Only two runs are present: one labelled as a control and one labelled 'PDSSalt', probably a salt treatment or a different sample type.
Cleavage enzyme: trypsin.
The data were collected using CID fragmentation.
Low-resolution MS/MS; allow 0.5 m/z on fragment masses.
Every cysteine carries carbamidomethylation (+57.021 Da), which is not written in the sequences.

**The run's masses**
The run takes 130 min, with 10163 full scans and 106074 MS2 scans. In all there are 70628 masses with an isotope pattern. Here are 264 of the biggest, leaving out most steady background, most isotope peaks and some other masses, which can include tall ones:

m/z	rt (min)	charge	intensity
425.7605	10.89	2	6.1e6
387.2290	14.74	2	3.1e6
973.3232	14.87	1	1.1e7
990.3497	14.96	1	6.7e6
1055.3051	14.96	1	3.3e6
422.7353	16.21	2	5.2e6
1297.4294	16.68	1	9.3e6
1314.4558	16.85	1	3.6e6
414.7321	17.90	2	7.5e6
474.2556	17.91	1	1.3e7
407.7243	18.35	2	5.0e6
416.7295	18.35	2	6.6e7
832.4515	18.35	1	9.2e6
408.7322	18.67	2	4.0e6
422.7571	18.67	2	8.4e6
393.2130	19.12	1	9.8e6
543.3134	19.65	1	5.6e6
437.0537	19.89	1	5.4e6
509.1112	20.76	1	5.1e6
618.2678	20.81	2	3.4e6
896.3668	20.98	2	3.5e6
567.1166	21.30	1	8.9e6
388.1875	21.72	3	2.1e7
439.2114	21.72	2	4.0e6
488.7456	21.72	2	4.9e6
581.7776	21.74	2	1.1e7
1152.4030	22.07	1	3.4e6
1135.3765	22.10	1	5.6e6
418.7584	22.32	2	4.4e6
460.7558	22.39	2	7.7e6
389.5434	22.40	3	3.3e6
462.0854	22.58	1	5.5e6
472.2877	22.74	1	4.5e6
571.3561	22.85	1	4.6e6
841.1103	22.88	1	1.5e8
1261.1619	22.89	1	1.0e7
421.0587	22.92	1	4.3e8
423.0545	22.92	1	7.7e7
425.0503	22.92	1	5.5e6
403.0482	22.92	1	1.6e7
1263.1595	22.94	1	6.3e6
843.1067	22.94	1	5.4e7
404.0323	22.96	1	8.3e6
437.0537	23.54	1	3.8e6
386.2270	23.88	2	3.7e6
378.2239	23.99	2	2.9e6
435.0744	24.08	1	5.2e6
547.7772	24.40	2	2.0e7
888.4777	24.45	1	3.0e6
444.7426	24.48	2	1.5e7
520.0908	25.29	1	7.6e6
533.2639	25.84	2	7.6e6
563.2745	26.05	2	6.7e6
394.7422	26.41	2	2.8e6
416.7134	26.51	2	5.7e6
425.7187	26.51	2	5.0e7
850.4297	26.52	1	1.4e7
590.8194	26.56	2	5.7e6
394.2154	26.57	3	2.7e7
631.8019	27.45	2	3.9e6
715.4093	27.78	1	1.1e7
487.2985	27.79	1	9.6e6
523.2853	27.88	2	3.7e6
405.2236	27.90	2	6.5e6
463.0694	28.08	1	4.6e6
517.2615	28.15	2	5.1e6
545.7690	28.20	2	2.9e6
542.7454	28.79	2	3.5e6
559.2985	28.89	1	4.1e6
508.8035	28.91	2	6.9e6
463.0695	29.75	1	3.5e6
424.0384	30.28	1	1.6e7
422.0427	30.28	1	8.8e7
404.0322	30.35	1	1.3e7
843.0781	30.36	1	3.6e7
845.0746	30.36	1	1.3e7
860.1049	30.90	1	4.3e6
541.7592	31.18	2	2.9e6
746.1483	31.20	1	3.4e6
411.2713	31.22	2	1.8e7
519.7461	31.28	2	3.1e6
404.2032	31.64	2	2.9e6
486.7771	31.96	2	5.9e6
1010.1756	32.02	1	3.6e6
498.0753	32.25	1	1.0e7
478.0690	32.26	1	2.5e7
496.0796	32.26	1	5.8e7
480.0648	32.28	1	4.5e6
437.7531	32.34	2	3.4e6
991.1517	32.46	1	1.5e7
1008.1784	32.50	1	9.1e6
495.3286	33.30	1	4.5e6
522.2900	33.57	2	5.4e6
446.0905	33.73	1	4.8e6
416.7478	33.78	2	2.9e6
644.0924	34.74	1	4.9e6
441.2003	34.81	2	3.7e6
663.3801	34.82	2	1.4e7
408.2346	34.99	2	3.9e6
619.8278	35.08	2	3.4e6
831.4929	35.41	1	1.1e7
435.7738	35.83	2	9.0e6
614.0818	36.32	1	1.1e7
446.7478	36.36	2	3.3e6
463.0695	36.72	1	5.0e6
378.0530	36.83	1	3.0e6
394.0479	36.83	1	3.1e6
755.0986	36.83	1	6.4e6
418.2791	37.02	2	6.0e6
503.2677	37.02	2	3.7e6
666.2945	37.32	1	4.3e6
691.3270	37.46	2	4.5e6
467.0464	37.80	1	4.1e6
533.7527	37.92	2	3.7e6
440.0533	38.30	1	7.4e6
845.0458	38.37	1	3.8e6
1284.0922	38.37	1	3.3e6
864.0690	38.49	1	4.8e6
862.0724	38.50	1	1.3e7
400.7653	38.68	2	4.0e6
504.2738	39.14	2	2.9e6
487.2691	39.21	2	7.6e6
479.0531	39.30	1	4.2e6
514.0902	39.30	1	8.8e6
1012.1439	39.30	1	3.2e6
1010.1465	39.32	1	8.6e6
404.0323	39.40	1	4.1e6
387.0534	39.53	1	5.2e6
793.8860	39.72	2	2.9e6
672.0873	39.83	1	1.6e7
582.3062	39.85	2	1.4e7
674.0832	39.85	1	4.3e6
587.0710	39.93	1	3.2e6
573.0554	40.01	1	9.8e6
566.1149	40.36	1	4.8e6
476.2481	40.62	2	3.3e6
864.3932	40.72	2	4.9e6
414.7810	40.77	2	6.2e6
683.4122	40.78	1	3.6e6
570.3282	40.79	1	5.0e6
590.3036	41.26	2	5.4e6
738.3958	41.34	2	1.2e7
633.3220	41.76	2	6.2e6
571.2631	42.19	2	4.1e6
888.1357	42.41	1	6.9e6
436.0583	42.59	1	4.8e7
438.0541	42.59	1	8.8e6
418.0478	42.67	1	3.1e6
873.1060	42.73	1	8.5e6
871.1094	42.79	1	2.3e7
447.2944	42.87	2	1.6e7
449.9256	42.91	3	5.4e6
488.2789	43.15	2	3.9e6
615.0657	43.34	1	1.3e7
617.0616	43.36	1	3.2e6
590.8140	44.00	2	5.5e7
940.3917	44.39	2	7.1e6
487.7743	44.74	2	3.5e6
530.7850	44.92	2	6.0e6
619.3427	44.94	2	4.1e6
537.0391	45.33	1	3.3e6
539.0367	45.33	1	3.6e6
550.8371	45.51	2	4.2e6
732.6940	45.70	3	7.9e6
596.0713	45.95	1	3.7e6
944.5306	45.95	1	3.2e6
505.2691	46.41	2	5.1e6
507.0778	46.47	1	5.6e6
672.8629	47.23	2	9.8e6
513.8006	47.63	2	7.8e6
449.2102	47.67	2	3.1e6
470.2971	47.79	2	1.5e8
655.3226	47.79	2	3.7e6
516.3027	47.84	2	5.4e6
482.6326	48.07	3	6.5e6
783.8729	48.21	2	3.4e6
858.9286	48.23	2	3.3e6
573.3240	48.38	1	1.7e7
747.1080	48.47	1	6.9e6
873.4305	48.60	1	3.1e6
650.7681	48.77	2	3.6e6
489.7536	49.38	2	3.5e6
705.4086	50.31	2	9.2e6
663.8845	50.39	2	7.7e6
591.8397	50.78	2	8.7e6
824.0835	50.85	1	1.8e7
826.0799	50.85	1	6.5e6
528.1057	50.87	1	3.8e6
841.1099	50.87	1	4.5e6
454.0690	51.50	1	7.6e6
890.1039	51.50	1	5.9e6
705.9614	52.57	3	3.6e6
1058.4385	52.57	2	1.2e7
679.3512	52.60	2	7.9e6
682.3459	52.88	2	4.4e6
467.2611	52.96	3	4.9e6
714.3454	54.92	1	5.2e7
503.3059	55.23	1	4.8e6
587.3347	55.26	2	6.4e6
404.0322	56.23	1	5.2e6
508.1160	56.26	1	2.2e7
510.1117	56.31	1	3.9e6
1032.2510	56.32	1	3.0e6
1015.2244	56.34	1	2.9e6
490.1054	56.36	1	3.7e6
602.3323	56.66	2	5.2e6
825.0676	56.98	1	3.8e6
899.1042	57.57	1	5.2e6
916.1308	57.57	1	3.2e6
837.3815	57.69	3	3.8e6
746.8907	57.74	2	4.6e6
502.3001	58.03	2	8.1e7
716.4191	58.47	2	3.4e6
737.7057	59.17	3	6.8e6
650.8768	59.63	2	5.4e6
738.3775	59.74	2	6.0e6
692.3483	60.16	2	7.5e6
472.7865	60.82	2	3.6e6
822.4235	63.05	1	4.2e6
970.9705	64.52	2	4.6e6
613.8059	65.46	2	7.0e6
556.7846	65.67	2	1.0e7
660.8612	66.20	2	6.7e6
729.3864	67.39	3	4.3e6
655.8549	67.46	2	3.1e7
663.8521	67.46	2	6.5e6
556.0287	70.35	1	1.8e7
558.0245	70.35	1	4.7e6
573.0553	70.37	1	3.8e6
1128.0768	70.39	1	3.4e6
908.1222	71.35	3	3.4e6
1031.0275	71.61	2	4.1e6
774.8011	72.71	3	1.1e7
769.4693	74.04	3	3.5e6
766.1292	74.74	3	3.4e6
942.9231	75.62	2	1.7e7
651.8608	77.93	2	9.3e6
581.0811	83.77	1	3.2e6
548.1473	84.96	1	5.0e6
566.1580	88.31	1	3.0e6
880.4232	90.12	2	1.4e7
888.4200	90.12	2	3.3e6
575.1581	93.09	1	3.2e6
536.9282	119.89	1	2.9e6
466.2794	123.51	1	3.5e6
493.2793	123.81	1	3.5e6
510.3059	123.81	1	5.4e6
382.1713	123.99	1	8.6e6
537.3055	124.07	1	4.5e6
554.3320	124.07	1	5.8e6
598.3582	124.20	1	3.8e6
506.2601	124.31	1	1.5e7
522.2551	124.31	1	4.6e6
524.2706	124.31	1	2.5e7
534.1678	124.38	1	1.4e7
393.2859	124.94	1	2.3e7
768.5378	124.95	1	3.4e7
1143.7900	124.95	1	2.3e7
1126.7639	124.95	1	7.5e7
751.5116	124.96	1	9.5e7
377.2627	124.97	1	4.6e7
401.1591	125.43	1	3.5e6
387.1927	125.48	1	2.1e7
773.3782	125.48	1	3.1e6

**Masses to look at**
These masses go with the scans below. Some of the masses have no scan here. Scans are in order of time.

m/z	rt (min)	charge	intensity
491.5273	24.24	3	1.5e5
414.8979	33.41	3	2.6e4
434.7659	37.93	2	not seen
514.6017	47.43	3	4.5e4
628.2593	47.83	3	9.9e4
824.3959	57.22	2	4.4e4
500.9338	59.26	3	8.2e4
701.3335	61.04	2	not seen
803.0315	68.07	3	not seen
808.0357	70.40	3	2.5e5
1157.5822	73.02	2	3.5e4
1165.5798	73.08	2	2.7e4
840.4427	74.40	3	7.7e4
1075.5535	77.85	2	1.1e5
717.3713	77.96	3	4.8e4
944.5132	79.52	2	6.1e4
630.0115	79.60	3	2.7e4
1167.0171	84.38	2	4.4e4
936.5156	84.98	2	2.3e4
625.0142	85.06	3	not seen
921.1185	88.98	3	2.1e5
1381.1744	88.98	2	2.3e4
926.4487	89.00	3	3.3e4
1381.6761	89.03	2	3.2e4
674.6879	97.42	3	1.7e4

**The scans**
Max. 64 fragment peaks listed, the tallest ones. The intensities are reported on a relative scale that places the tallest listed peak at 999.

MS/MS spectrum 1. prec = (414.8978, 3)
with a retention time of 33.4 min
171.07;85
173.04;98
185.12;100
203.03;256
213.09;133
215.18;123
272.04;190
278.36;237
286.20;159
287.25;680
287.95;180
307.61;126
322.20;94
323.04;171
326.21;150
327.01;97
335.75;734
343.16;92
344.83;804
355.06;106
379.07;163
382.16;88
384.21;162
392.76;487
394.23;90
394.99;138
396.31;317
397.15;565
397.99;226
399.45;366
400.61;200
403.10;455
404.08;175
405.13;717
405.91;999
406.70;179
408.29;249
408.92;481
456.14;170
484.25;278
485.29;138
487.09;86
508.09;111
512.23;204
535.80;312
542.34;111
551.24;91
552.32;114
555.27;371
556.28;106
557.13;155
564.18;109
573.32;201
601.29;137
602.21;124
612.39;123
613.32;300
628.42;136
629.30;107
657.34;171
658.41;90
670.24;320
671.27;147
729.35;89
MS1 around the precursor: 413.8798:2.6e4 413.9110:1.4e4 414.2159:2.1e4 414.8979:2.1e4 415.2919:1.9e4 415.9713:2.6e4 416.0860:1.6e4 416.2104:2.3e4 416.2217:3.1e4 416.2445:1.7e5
Top hit: DRTISPDIAVR
Match confidence: fairly confident, 85%
Runners-up: other (doubtful, 15%)
Annotation: 272.04 [b2] | 287.25 [y5^2 or b5^2] | 335.75 [y6^2 or b6^2] | 355.06 [b3-18] | 379.07 [y7^2] | 408.92 [prec-18^3] | 564.18 [y10^2] | 573.32 [y5 or b5] | 670.24 [y6 or b6]

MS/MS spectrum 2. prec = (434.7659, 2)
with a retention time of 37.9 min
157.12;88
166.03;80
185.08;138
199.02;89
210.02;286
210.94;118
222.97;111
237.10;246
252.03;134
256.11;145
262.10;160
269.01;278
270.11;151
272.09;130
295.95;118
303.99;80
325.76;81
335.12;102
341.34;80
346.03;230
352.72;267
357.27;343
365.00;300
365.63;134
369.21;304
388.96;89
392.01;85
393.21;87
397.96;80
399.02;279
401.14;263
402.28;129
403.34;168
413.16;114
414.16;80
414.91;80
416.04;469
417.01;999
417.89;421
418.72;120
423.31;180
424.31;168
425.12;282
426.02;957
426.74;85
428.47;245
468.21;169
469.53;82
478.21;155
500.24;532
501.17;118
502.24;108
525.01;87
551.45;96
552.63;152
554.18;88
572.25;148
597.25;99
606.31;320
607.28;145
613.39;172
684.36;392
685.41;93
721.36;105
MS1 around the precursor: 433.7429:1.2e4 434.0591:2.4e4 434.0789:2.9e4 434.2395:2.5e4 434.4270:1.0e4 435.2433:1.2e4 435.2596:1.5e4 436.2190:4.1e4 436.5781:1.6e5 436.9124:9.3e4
Top hit: ALALVEPR
Match confidence: confident, 99%
Runners-up: none
Annotation: 157.12 [a2 or y1-18] | 185.08 [b2] | 256.11 [b3] | 272.09 [y2] | 369.21 [b4] | 401.14 [y3] | 426.02 [prec-18^2] | 468.21 [b5] | 500.24 [y4] | 501.17 [y4+i] | 597.25 [b6] | 613.39 [y5] | 684.36 [y6] | 685.41 [y6+i]

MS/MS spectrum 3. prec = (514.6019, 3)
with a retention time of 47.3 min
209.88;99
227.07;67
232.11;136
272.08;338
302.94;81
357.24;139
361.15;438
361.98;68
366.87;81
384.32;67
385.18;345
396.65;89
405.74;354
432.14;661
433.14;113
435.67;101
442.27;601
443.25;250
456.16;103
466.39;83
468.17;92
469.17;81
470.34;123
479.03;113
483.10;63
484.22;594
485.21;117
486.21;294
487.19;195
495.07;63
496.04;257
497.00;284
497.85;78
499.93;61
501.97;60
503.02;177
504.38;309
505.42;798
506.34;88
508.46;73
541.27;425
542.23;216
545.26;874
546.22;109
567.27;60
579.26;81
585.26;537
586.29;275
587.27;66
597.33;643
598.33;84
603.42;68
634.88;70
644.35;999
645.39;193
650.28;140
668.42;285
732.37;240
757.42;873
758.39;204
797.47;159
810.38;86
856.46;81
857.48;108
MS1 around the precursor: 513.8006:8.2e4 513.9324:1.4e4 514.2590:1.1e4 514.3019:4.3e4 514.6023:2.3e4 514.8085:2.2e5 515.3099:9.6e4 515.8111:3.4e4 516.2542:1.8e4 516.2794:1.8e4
Top hit: [-17.0265]-QRQELTAEVETVR
Match confidence: fairly confident, 90%
Runners-up: none
Annotation: 357.24 [y3-18] | 366.87 [y6^2] | 405.74 [b7^2] | 470.34 [b8^2] | 486.21 [y4-18] | 504.38 [y4] | 603.42 [y5] | 634.88 [b11^2] | 732.37 [y6] | 810.38 [b7]

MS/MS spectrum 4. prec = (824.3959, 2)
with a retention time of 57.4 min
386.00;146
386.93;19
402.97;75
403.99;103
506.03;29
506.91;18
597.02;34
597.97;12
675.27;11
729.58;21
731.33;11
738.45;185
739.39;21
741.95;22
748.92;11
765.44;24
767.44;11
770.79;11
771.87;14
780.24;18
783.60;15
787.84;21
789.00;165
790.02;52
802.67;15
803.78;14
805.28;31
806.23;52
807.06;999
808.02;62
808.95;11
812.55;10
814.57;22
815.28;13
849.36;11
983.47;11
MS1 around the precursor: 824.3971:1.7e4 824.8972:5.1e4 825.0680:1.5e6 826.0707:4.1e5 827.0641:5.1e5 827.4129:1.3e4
Top hit: TAPENAEAVADFVADK
Match confidence: tentative, 60%
Runners-up: other (tentative, 40%)
Annotation: 738.45 [y14^2] | 765.44 [y7]

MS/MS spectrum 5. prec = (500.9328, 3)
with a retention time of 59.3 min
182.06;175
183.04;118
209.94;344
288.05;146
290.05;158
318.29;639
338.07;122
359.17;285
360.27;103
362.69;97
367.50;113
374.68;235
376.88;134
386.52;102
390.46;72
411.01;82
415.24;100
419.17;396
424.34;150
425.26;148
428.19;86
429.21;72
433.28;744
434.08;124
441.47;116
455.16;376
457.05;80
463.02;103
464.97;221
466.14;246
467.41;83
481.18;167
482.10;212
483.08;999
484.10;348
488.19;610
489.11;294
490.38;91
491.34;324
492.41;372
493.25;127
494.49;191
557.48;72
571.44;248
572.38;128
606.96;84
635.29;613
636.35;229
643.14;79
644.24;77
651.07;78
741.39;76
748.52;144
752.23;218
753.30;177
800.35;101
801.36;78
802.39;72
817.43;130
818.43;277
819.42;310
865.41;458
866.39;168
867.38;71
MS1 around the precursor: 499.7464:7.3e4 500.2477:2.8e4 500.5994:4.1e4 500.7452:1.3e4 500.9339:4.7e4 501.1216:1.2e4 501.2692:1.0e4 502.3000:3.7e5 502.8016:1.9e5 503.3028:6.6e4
Top hit: SEGHEVLLFEALR at M+1
Match confidence: confident, 99%
Runners-up: none
Annotation: 288.05 [y2] | 318.29 [y5^2] | 359.17 [y3] | 374.68 [y6^2] | 376.88 [b7^2] | 411.01 [b4] | 424.34 [b8-18^2] | 433.28 [b8^2] | 488.19 [y4] | 571.44 [b10^2] | 606.96 [b11^2] | 635.29 [y5] | 636.35 [y5+i] | 748.52 [y6] | 752.23 [b7] | 865.41 [b8] | 866.39 [b8+i]

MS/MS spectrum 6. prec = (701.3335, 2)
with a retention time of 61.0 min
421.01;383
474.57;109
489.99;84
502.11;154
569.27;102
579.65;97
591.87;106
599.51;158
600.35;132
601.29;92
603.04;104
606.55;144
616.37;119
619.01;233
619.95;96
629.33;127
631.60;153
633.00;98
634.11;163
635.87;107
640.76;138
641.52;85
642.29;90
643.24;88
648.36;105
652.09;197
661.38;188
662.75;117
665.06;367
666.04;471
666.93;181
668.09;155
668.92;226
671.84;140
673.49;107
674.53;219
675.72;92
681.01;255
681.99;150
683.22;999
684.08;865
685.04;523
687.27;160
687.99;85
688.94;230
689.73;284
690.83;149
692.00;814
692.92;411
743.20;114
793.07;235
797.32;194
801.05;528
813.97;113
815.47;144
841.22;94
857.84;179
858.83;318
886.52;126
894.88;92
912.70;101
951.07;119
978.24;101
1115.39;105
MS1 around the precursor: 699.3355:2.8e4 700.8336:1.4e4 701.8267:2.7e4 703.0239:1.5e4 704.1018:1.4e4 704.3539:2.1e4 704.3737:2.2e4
Top hit: unidentified

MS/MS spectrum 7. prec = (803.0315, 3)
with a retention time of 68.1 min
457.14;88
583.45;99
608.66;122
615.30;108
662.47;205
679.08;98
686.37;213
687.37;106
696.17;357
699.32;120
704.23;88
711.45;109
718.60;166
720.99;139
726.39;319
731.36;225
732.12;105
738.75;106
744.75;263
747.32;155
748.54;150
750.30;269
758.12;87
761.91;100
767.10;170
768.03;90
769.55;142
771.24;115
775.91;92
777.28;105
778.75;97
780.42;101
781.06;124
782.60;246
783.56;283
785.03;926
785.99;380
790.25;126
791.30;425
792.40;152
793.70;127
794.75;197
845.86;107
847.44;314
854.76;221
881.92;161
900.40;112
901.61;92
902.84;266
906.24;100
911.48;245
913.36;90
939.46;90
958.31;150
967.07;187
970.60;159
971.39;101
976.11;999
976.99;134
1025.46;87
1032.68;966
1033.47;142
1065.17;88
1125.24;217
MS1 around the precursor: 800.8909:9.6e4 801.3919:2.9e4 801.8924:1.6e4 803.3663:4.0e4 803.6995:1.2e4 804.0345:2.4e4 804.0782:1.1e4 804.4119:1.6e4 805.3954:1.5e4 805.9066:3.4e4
Top hit: SAGQLEQEIEDMGGHLN[+0.9840]AYTSR
Match confidence: doubtful, 30%
Runners-up: other (leaning, 70%)
Annotation: 457.14 [b5] | 726.39 [y13^2] | 847.44 [y15^2] | 906.24 [b17^2] | 911.48 [y16^2] | 939.46 [b9-17] | 976.11 [y17^2] | 1032.68 [y18^2] | 1125.24 [y20^2]

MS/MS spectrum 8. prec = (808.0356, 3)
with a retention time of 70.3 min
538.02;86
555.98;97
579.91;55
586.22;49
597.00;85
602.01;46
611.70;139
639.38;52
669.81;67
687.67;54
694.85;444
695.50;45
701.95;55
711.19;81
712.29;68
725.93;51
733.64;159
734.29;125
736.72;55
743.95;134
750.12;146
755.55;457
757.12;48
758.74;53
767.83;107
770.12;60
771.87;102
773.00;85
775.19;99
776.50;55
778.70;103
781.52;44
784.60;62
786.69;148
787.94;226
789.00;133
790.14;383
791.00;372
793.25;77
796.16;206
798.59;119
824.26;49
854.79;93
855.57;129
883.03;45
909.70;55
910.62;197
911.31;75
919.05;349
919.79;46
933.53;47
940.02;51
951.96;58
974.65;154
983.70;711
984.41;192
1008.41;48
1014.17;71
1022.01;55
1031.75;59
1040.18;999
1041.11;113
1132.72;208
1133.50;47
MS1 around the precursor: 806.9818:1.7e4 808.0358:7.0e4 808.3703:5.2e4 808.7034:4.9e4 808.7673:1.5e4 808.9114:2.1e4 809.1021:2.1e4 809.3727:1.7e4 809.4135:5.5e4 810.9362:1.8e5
Top hit: SAGQLEQEIEDM[+15.9949]GGHLNAYTSR
Match confidence: confident, 99%
Runners-up: none
Annotation: 586.22 [b6] | 611.70 [y11^2] | 711.19 [y6] | 734.29 [y13^2] | 755.55 [y20^3] | 790.14 [y14^2] | 854.79 [y15^2] | 919.05 [y16^2] | 983.70 [y17^2] | 1040.18 [y18^2] | 1132.72 [y20^2]

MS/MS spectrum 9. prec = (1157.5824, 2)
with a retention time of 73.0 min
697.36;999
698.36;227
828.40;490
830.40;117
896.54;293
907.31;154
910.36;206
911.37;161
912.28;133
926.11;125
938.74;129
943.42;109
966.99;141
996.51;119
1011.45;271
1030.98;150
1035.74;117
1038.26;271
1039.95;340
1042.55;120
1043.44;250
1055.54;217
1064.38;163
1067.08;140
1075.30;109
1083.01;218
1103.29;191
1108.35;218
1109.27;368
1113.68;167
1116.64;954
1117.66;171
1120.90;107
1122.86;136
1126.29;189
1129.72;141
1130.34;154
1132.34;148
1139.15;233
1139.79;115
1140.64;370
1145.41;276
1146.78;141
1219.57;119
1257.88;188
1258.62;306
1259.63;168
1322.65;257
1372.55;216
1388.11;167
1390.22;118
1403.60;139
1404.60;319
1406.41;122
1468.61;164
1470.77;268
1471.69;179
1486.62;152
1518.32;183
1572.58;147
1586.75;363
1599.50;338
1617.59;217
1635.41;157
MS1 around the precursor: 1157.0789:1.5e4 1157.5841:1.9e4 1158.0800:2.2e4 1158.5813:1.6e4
Top hit: ETSPQN[+0.9840]SVVIIDMAMPSQPLR
Match confidence: doubtful, 35%
Runners-up: ETSPQ[+0.9840]NSVVIIDMAMPSQPLR (doubtful, 5%); other (tentative, 60%)
Annotation, assuming the first: 697.36 [y6] | 698.36 [y6+i] | 828.40 [y7] | 943.42 [b9] | 1042.55 [y19^2] | 1145.41 [y10] | 1258.62 [y11] | 1259.63 [y11+i] | 1468.61 [b14-18] | 1470.77 [y13] | 1471.69 [y13+i] | 1486.62 [b14]

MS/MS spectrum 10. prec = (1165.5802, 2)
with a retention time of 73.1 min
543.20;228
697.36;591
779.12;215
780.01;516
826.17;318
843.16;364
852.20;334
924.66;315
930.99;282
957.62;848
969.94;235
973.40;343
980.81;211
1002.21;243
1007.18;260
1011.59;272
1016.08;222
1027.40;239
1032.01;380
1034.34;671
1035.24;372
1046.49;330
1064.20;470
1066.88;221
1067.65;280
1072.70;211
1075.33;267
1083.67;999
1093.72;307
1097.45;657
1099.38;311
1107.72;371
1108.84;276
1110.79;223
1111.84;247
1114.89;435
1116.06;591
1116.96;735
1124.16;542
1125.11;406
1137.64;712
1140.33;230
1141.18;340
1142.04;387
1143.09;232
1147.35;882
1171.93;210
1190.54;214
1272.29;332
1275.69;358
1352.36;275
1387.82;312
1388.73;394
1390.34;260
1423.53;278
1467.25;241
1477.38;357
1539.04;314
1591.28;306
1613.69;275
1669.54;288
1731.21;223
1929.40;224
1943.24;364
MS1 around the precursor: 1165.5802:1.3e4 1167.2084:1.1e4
Top hit: ELNFVNVYNEKLSSTTCRR
Match confidence: doubtful, 20%
Runners-up: ETSPQNSVVIIDM[+15.9949]AMPSQPLR at M+1 (doubtful, 10%); ETSPQNSVVIIDMAM[+15.9949]PSQPLR at M+1 (doubtful, 10%); other (tentative, 60%)
Annotation, assuming the first: 1075.33 [b9-18] | 1093.72 [b9] | 1613.69 [y13]

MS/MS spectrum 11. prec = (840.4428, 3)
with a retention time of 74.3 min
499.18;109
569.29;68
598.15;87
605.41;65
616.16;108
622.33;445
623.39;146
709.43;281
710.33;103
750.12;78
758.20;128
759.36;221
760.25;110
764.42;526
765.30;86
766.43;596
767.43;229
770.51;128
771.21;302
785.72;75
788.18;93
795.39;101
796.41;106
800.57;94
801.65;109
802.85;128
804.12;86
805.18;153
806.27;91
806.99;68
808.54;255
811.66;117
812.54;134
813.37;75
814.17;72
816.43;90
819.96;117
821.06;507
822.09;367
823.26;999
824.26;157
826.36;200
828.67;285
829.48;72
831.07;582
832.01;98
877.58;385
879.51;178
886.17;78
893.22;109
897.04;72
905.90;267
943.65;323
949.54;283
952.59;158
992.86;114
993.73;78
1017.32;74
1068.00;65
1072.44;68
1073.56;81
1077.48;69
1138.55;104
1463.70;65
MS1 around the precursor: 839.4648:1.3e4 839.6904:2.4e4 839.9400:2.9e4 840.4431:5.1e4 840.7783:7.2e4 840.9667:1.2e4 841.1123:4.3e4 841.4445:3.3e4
Top hit: EQQMVDLDLQQQALLGSPPPLAK
Match confidence: fairly confident, 90%
Runners-up: none
Annotation: 499.18 [b4-18] | 605.41 [y6-17] | 616.16 [b5] | 622.33 [y6] | 623.39 [y6+i] | 709.43 [y7] | 710.33 [y7+i] | 764.42 [b13^2] | 766.43 [y8] | 767.43 [y8+i] | 816.43 [a7] | 821.06 [b14^2] | 826.36 [b7-18] | 877.58 [b15^2] | 879.51 [y9] | 886.17 [y17-18^2] | 897.04 [b16-18^2] | 905.90 [b16^2] | 943.65 [y18-18^2] | 949.54 [b17^2] | 952.59 [y18^2] | 1068.00 [y20^2] | 1072.44 [b9]

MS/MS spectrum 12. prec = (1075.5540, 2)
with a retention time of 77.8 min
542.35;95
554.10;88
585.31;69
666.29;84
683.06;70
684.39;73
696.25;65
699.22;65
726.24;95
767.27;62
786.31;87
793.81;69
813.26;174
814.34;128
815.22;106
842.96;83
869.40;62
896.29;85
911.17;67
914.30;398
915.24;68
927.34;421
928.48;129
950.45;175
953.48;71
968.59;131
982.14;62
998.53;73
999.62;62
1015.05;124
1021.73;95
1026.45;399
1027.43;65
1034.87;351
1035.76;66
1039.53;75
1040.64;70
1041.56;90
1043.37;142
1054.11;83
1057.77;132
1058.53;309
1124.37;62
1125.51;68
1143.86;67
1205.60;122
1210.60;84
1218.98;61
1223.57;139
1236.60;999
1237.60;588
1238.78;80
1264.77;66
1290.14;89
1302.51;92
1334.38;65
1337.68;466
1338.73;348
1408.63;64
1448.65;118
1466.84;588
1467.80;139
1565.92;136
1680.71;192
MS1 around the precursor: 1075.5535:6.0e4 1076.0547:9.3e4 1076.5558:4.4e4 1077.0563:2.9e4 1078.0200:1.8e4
Top hit: LQDLDVETPIVLDNQYFK
Match confidence: confident, 99%
Runners-up: none
Annotation: 666.29 [b6-18] | 684.39 [b6] | 699.22 [y5] | 813.26 [b7] | 896.29 [b8-18] | 914.30 [b8] | 915.24 [b8+i] | 927.34 [y7] | 928.48 [y7+i] | 1026.45 [y8] | 1027.43 [y8+i] | 1124.37 [b10] | 1205.60 [b11-18] | 1223.57 [b11] | 1236.60 [y10] | 1237.60 [y10+i] | 1337.68 [y11] | 1338.73 [y11+i] | 1448.65 [y12-18] | 1466.84 [y12] | 1467.80 [y12+i] | 1565.92 [y13 or b14] | 1680.71 [y14]

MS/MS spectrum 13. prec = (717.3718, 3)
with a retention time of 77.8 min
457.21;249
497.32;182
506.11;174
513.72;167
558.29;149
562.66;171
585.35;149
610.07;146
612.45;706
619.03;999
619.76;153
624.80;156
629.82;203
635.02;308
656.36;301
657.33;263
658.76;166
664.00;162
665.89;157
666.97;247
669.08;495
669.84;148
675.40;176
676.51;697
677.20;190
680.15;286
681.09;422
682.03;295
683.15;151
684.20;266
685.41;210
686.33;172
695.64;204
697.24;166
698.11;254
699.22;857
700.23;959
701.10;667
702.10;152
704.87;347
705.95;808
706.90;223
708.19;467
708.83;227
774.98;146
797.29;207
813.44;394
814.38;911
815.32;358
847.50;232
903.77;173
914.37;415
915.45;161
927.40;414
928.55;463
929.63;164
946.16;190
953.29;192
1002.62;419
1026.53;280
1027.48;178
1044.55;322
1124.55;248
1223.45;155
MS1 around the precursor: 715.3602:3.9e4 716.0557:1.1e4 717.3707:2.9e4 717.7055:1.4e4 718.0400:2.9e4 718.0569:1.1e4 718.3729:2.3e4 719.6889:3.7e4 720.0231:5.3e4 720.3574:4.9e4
Same neutral mass as scan 12, in a different charge state and at about the same time. Recurring here: that scan's b6, b7, b8, b10, b11, y5, y7 and y8.
Top hit: LQDLDVETPIVLDNQYFK
Match confidence: confident, 99%
Runners-up: none
Annotation: 457.21 [y3] | 497.32 [b9-18^2] | 506.11 [b9^2] | 513.72 [y8^2] | 562.66 [b10^2] | 585.35 [y4 or b5] | 612.45 [b11^2] | 619.03 [y10^2] | 669.08 [b12^2 or y11^2] | 684.20 [b6] | 699.22 [y5] | 797.29 [y6-17] | 813.44 [b7] | 814.38 [y6] | 815.32 [y6+i] | 847.50 [b15^2] | 914.37 [b8] | 915.45 [b8+i] | 927.40 [y7] | 1002.62 [b17^2] | 1026.53 [y8] | 1027.48 [y8+i] | 1124.55 [b10] | 1223.45 [b11]

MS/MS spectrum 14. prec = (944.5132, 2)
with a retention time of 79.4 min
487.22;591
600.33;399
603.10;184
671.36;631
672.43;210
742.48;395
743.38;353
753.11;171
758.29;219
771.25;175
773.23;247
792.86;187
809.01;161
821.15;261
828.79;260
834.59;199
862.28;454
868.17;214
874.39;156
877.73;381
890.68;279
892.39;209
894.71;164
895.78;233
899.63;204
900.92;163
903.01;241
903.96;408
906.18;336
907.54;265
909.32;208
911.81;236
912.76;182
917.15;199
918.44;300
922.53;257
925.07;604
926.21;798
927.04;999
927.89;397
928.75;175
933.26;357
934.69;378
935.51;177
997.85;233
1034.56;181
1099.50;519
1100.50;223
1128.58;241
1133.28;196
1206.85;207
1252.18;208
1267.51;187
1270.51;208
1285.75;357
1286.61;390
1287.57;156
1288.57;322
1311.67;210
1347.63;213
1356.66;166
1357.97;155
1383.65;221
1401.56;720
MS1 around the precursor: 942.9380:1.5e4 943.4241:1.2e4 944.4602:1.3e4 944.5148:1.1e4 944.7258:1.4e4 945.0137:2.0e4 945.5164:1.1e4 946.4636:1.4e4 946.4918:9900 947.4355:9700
Top hit: GTLM[+15.9949]LASVDELAAIQALR
Match confidence: confident, 99%
Runners-up: none
Annotation: 487.22 [y4] | 600.33 [y5] | 671.36 [y6] | 672.43 [y6+i] | 742.48 [y7] | 771.25 [b8-18] | 809.01 [y15^2] | 1099.50 [y10] | 1100.50 [y10+i] | 1128.58 [b11-18] | 1270.51 [b13-18] | 1285.75 [y12] | 1288.57 [b13] | 1356.66 [y13] | 1383.65 [b14-18] | 1401.56 [b14]

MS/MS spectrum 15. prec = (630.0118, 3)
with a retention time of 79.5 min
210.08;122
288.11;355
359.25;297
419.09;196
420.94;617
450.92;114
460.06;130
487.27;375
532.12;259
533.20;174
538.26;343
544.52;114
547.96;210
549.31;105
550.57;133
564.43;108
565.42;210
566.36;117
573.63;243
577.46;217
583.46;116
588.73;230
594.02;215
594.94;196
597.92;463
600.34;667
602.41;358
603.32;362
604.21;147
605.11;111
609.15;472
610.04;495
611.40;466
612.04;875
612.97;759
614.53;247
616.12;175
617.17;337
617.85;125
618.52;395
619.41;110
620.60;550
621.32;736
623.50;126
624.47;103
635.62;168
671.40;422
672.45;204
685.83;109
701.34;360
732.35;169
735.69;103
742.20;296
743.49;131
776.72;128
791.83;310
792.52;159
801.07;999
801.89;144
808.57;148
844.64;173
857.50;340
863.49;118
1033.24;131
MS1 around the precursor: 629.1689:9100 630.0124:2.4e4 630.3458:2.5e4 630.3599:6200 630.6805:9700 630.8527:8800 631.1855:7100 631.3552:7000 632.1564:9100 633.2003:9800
Same neutral mass as scan 14, at another charge and at about the same time. Recurring here: that scan's y4, y5 and y6.
Top hit: GTLM[+15.9949]LASVDELAAIQALR
Match confidence: confident, 99%
Runners-up: none
Annotation: 288.11 [y2] | 359.25 [y3] | 419.09 [b4] | 487.27 [y4] | 532.12 [b5] | 550.57 [y10^2] | 600.34 [y5] | 603.32 [b6] | 604.21 [b6+i] | 609.15 [b12^2] | 671.40 [y6] | 672.45 [y6+i] | 701.34 [b14^2] | 735.69 [y14^2] | 801.07 [b16^2] | 857.50 [b17^2]

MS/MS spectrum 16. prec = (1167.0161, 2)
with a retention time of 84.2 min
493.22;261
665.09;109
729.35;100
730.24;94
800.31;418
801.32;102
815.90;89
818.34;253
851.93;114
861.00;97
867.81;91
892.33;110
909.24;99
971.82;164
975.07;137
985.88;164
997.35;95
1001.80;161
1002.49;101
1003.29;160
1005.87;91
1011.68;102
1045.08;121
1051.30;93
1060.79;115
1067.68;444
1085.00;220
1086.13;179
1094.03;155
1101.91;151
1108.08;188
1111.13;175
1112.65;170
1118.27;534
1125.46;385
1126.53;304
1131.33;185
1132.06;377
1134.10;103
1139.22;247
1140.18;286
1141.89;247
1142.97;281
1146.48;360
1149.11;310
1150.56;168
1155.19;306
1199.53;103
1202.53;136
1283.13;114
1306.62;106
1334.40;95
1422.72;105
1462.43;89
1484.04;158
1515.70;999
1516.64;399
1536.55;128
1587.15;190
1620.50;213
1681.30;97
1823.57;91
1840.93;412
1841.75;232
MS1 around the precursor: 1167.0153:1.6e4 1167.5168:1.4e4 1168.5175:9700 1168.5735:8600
Top hit: MDATANDVPSEFDVQGYPTLY
Match confidence: leaning, 80%
Runners-up: other (doubtful, 20%)
Annotation: 493.22 [y4] | 800.31 [b8-18] | 818.34 [b8] | 1002.49 [b10] | 1131.33 [b11] | 1202.53 [y10] | 1515.70 [y13] | 1516.64 [y13+i] | 1620.50 [b15] | 1840.93 [b17] | 1841.75 [b17+i]

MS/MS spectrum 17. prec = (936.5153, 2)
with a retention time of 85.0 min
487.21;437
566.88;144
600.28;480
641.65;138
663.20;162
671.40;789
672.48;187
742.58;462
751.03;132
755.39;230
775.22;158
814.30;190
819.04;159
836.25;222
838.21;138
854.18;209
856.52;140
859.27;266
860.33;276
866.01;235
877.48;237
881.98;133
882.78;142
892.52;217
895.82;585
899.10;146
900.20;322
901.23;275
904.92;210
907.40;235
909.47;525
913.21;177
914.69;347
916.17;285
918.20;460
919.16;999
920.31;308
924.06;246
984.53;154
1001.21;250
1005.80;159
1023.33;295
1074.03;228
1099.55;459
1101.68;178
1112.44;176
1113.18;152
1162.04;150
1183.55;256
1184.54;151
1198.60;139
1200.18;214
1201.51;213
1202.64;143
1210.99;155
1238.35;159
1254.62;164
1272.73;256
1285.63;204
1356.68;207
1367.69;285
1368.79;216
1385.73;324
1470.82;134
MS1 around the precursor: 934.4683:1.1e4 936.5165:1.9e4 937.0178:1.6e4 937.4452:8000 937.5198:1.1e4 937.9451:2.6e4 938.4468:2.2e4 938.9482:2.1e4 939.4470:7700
Compared with scan 14, the neutral mass is about 16.00 Da lighter. Shared peaks include that scan's y4, y5, y6, y7, y10, y12 and y13. Moved by the same mass: that scan's b13 to 1272.73, b14 to 1385.73.
Top hit: GTLMLASVDELAAIQALR
Match confidence: confident, 99%
Runners-up: none
Annotation: 487.21 [y4] | 600.28 [y5] | 671.40 [y6] | 672.48 [y6+i] | 742.58 [y7] | 755.39 [b8-18] | 984.53 [y9] | 1099.55 [y10] | 1112.44 [b11-18] | 1183.55 [b12-18] | 1184.54 [b12-18+i] | 1198.60 [y11] | 1201.51 [b12] | 1202.64 [b12+i] | 1254.62 [b13-18] | 1272.73 [b13] | 1285.63 [y12] | 1356.68 [y13] | 1367.69 [b14-18] | 1368.79 [b14-18+i] | 1385.73 [b14]

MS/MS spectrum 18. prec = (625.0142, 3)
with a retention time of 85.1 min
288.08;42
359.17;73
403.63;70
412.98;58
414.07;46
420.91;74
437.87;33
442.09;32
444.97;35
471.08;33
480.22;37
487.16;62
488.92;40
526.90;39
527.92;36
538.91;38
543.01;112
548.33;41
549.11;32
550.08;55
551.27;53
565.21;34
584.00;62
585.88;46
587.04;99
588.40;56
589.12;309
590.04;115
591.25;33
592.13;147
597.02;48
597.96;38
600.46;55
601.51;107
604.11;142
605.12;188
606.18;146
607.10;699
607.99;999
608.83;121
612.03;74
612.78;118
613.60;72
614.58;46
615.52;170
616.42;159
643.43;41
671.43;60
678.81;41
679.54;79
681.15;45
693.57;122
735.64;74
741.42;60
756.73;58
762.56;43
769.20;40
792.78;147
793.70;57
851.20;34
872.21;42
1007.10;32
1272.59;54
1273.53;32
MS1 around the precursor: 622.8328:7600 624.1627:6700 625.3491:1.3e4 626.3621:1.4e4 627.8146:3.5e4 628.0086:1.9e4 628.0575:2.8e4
Top hit: GTLMLASVDELAAIQALR at M+1
Match confidence: fairly confident, 90%
Runners-up: none
Annotation: 288.08 [y2] | 359.17 [y3] | 487.16 [y4] | 587.04 [b6] | 592.13 [b12-18^2] | 601.51 [b12^2] | 643.43 [y12^2] | 671.43 [y6] | 678.81 [y13^2] | 693.57 [b14^2] | 735.64 [y14^2] | 792.78 [b16^2] | 1272.59 [b13] | 1273.53 [b13+i]

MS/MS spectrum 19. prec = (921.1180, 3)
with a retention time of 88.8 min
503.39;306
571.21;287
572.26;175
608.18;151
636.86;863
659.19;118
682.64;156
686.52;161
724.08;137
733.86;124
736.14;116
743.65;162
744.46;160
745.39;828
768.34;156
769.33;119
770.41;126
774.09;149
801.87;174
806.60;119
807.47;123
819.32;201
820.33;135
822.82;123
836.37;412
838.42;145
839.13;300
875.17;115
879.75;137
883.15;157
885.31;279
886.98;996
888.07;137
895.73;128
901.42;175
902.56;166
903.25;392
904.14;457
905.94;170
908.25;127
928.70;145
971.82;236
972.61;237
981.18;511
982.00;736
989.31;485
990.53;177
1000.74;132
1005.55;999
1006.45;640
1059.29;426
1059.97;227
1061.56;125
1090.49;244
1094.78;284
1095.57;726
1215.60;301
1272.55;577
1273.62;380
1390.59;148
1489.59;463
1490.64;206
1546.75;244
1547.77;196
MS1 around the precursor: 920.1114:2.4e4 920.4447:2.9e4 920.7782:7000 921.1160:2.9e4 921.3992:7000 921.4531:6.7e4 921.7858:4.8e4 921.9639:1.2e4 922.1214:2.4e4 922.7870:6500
Top hit: MALDDLCGLTGENVGPLPGYLEEAVK
Match confidence: fairly confident, 90%
Runners-up: none
Annotation: 503.39 [y9^2] | 636.86 [y12^2] | 659.19 [b6] | 686.52 [y13^2] | 743.65 [y14^2] | 745.39 [b14^2] | 774.09 [b15^2] | 819.32 [b7] | 820.33 [b7+i] | 822.82 [b16^2] | 836.37 [y16^2] | 886.98 [y17^2] | 908.25 [y8] | 971.82 [y19^2] | 989.31 [b9] | 1005.55 [y9] | 1006.45 [y9+i] | 1090.49 [b10] | 1215.60 [y11] | 1272.55 [y12] | 1273.62 [y12+i] | 1390.59 [b13] | 1489.59 [b14] | 1490.64 [b14+i] | 1546.75 [b15] | 1547.77 [b15+i]

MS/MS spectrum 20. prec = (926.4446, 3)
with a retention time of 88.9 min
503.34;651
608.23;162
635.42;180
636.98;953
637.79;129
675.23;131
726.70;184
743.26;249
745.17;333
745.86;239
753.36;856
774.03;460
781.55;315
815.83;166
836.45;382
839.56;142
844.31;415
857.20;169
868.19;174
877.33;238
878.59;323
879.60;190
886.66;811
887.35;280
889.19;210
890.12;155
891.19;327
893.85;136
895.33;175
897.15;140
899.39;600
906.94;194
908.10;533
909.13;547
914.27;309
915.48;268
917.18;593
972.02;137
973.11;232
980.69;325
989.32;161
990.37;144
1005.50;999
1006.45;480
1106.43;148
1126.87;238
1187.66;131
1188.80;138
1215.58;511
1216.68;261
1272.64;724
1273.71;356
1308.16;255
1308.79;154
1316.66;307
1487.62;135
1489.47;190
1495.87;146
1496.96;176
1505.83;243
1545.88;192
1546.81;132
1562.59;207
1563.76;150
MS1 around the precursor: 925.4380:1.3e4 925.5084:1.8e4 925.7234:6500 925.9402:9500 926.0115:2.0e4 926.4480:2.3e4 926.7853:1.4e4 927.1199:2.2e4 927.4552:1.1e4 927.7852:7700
Compared with scan 19, this peptide measures about 15.98 Da heavier. Shared peaks include scan 19's y9, y11, y12, y12^2, y14^2, y16^2 and y19^2. Shifted by that mass, divided by the ion's charge: scan 19's b6 to 675.23, b10 to 1106.43, b14^2 to 753.36, b15 to 1562.59.
Top hit: M[+15.9949]ALDDLCGLTGENVGPLPGYLEEAVK
Match confidence: fairly confident, 90%
Runners-up: none
Annotation: 503.34 [y9^2 or b9^2] | 636.98 [y12^2] | 675.23 [b6] | 743.26 [y14^2] | 753.36 [b14^2] | 836.45 [y16^2] | 886.66 [b17^2 or y17^2] | 972.02 [y19^2] | 1005.50 [y9] | 1006.45 [y9+i] | 1106.43 [b10] | 1215.58 [y11] | 1216.68 [y11+i] | 1272.64 [y12] | 1273.71 [y12+i] | 1487.62 [b14-18] | 1562.59 [b15] | 1563.76 [b15+i]

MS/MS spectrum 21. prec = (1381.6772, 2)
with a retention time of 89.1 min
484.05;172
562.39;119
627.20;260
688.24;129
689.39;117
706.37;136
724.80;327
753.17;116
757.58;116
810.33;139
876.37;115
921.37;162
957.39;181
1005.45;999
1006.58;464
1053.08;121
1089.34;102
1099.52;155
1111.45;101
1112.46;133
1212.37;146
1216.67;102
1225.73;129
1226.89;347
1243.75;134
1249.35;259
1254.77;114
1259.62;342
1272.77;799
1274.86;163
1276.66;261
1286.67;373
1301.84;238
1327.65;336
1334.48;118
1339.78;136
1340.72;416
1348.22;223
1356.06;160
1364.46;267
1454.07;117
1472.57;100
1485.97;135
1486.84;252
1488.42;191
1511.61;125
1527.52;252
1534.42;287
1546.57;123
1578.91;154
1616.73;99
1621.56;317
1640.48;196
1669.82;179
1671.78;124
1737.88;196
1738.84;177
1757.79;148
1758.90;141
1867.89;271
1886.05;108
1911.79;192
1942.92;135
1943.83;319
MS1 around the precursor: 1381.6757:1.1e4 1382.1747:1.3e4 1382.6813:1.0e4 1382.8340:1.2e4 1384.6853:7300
Top hit: MALDDLCGLTGENVGPLPGYLEEAVK at M+1
Match confidence: fairly confident, 90%
Runners-up: none
Annotation: 688.24 [y6] | 876.37 [b8] | 1005.45 [y9] | 1006.58 [y9+i] | 1254.77 [y12-18] | 1272.77 [y12] | 1276.66 [b12] | 1472.57 [b14-17] | 1485.97 [y14] | 1546.57 [b15] | 1671.78 [y16] | 1886.05 [y18] | 1942.92 [y19]

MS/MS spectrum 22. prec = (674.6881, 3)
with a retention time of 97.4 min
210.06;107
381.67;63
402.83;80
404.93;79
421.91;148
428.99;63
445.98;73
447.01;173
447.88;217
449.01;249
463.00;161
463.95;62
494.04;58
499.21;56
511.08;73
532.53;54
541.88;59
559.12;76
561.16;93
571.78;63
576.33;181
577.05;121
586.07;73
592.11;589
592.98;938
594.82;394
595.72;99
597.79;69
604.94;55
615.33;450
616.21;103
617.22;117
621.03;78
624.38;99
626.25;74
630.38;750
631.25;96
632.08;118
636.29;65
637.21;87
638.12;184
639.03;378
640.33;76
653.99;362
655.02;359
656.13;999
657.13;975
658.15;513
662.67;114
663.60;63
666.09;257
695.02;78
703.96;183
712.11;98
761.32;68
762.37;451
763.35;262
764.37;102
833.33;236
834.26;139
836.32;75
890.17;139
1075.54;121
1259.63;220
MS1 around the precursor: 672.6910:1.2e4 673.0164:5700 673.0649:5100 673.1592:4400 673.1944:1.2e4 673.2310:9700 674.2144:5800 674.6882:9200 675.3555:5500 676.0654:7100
Top hit: FGIESLLEADLAFPELEK at M+1
Match confidence: fairly confident, 90%
Runners-up: none
Annotation: 381.67 [y6^2] | 594.82 [b11^2] | 615.33 [y5] | 616.21 [y5+i] | 630.38 [b12^2] | 695.02 [b13-18^2] | 703.96 [b13^2] | 762.37 [y6] | 763.35 [y6+i] | 833.33 [y7] | 834.26 [y7+i] | 1075.54 [b10] | 1259.63 [b12]

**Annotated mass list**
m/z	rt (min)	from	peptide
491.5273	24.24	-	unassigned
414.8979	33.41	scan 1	DRTISPDIAVR
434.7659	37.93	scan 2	ALALVEPR
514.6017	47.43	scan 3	[-17.0265]-QRQELTAEVETVR
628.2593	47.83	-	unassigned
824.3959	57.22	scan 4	TAPENAEAVADFVADK (uncertain)
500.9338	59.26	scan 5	SEGHEVLLFEALR at M+1
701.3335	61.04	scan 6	unassigned
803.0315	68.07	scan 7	SAGQLEQEIEDMGGHLN[+0.9840]AYTSR (only a guess)
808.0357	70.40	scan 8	SAGQLEQEIEDM[+15.9949]GGHLNAYTSR
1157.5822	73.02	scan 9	ETSPQN[+0.9840]SVVIIDMAMPSQPLR (only a guess)
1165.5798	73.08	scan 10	ELNFVNVYNEKLSSTTCRR (only a guess)
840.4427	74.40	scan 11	EQQMVDLDLQQQALLGSPPPLAK
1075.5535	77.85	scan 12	LQDLDVETPIVLDNQYFK
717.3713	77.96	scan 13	LQDLDVETPIVLDNQYFK
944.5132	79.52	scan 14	GTLM[+15.9949]LASVDELAAIQALR
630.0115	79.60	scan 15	GTLM[+15.9949]LASVDELAAIQALR
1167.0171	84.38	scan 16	MDATANDVPSEFDVQGYPTLY (uncertain)
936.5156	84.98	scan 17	GTLMLASVDELAAIQALR
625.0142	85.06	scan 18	GTLMLASVDELAAIQALR at M+1
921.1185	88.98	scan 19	MALDDLCGLTGENVGPLPGYLEEAVK
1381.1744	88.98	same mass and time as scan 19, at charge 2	MALDDLCGLTGENVGPLPGYLEEAVK
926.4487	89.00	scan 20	M[+15.9949]ALDDLCGLTGENVGPLPGYLEEAVK
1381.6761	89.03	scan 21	MALDDLCGLTGENVGPLPGYLEEAVK at M+1
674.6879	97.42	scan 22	FGIESLLEADLAFPELEK at M+1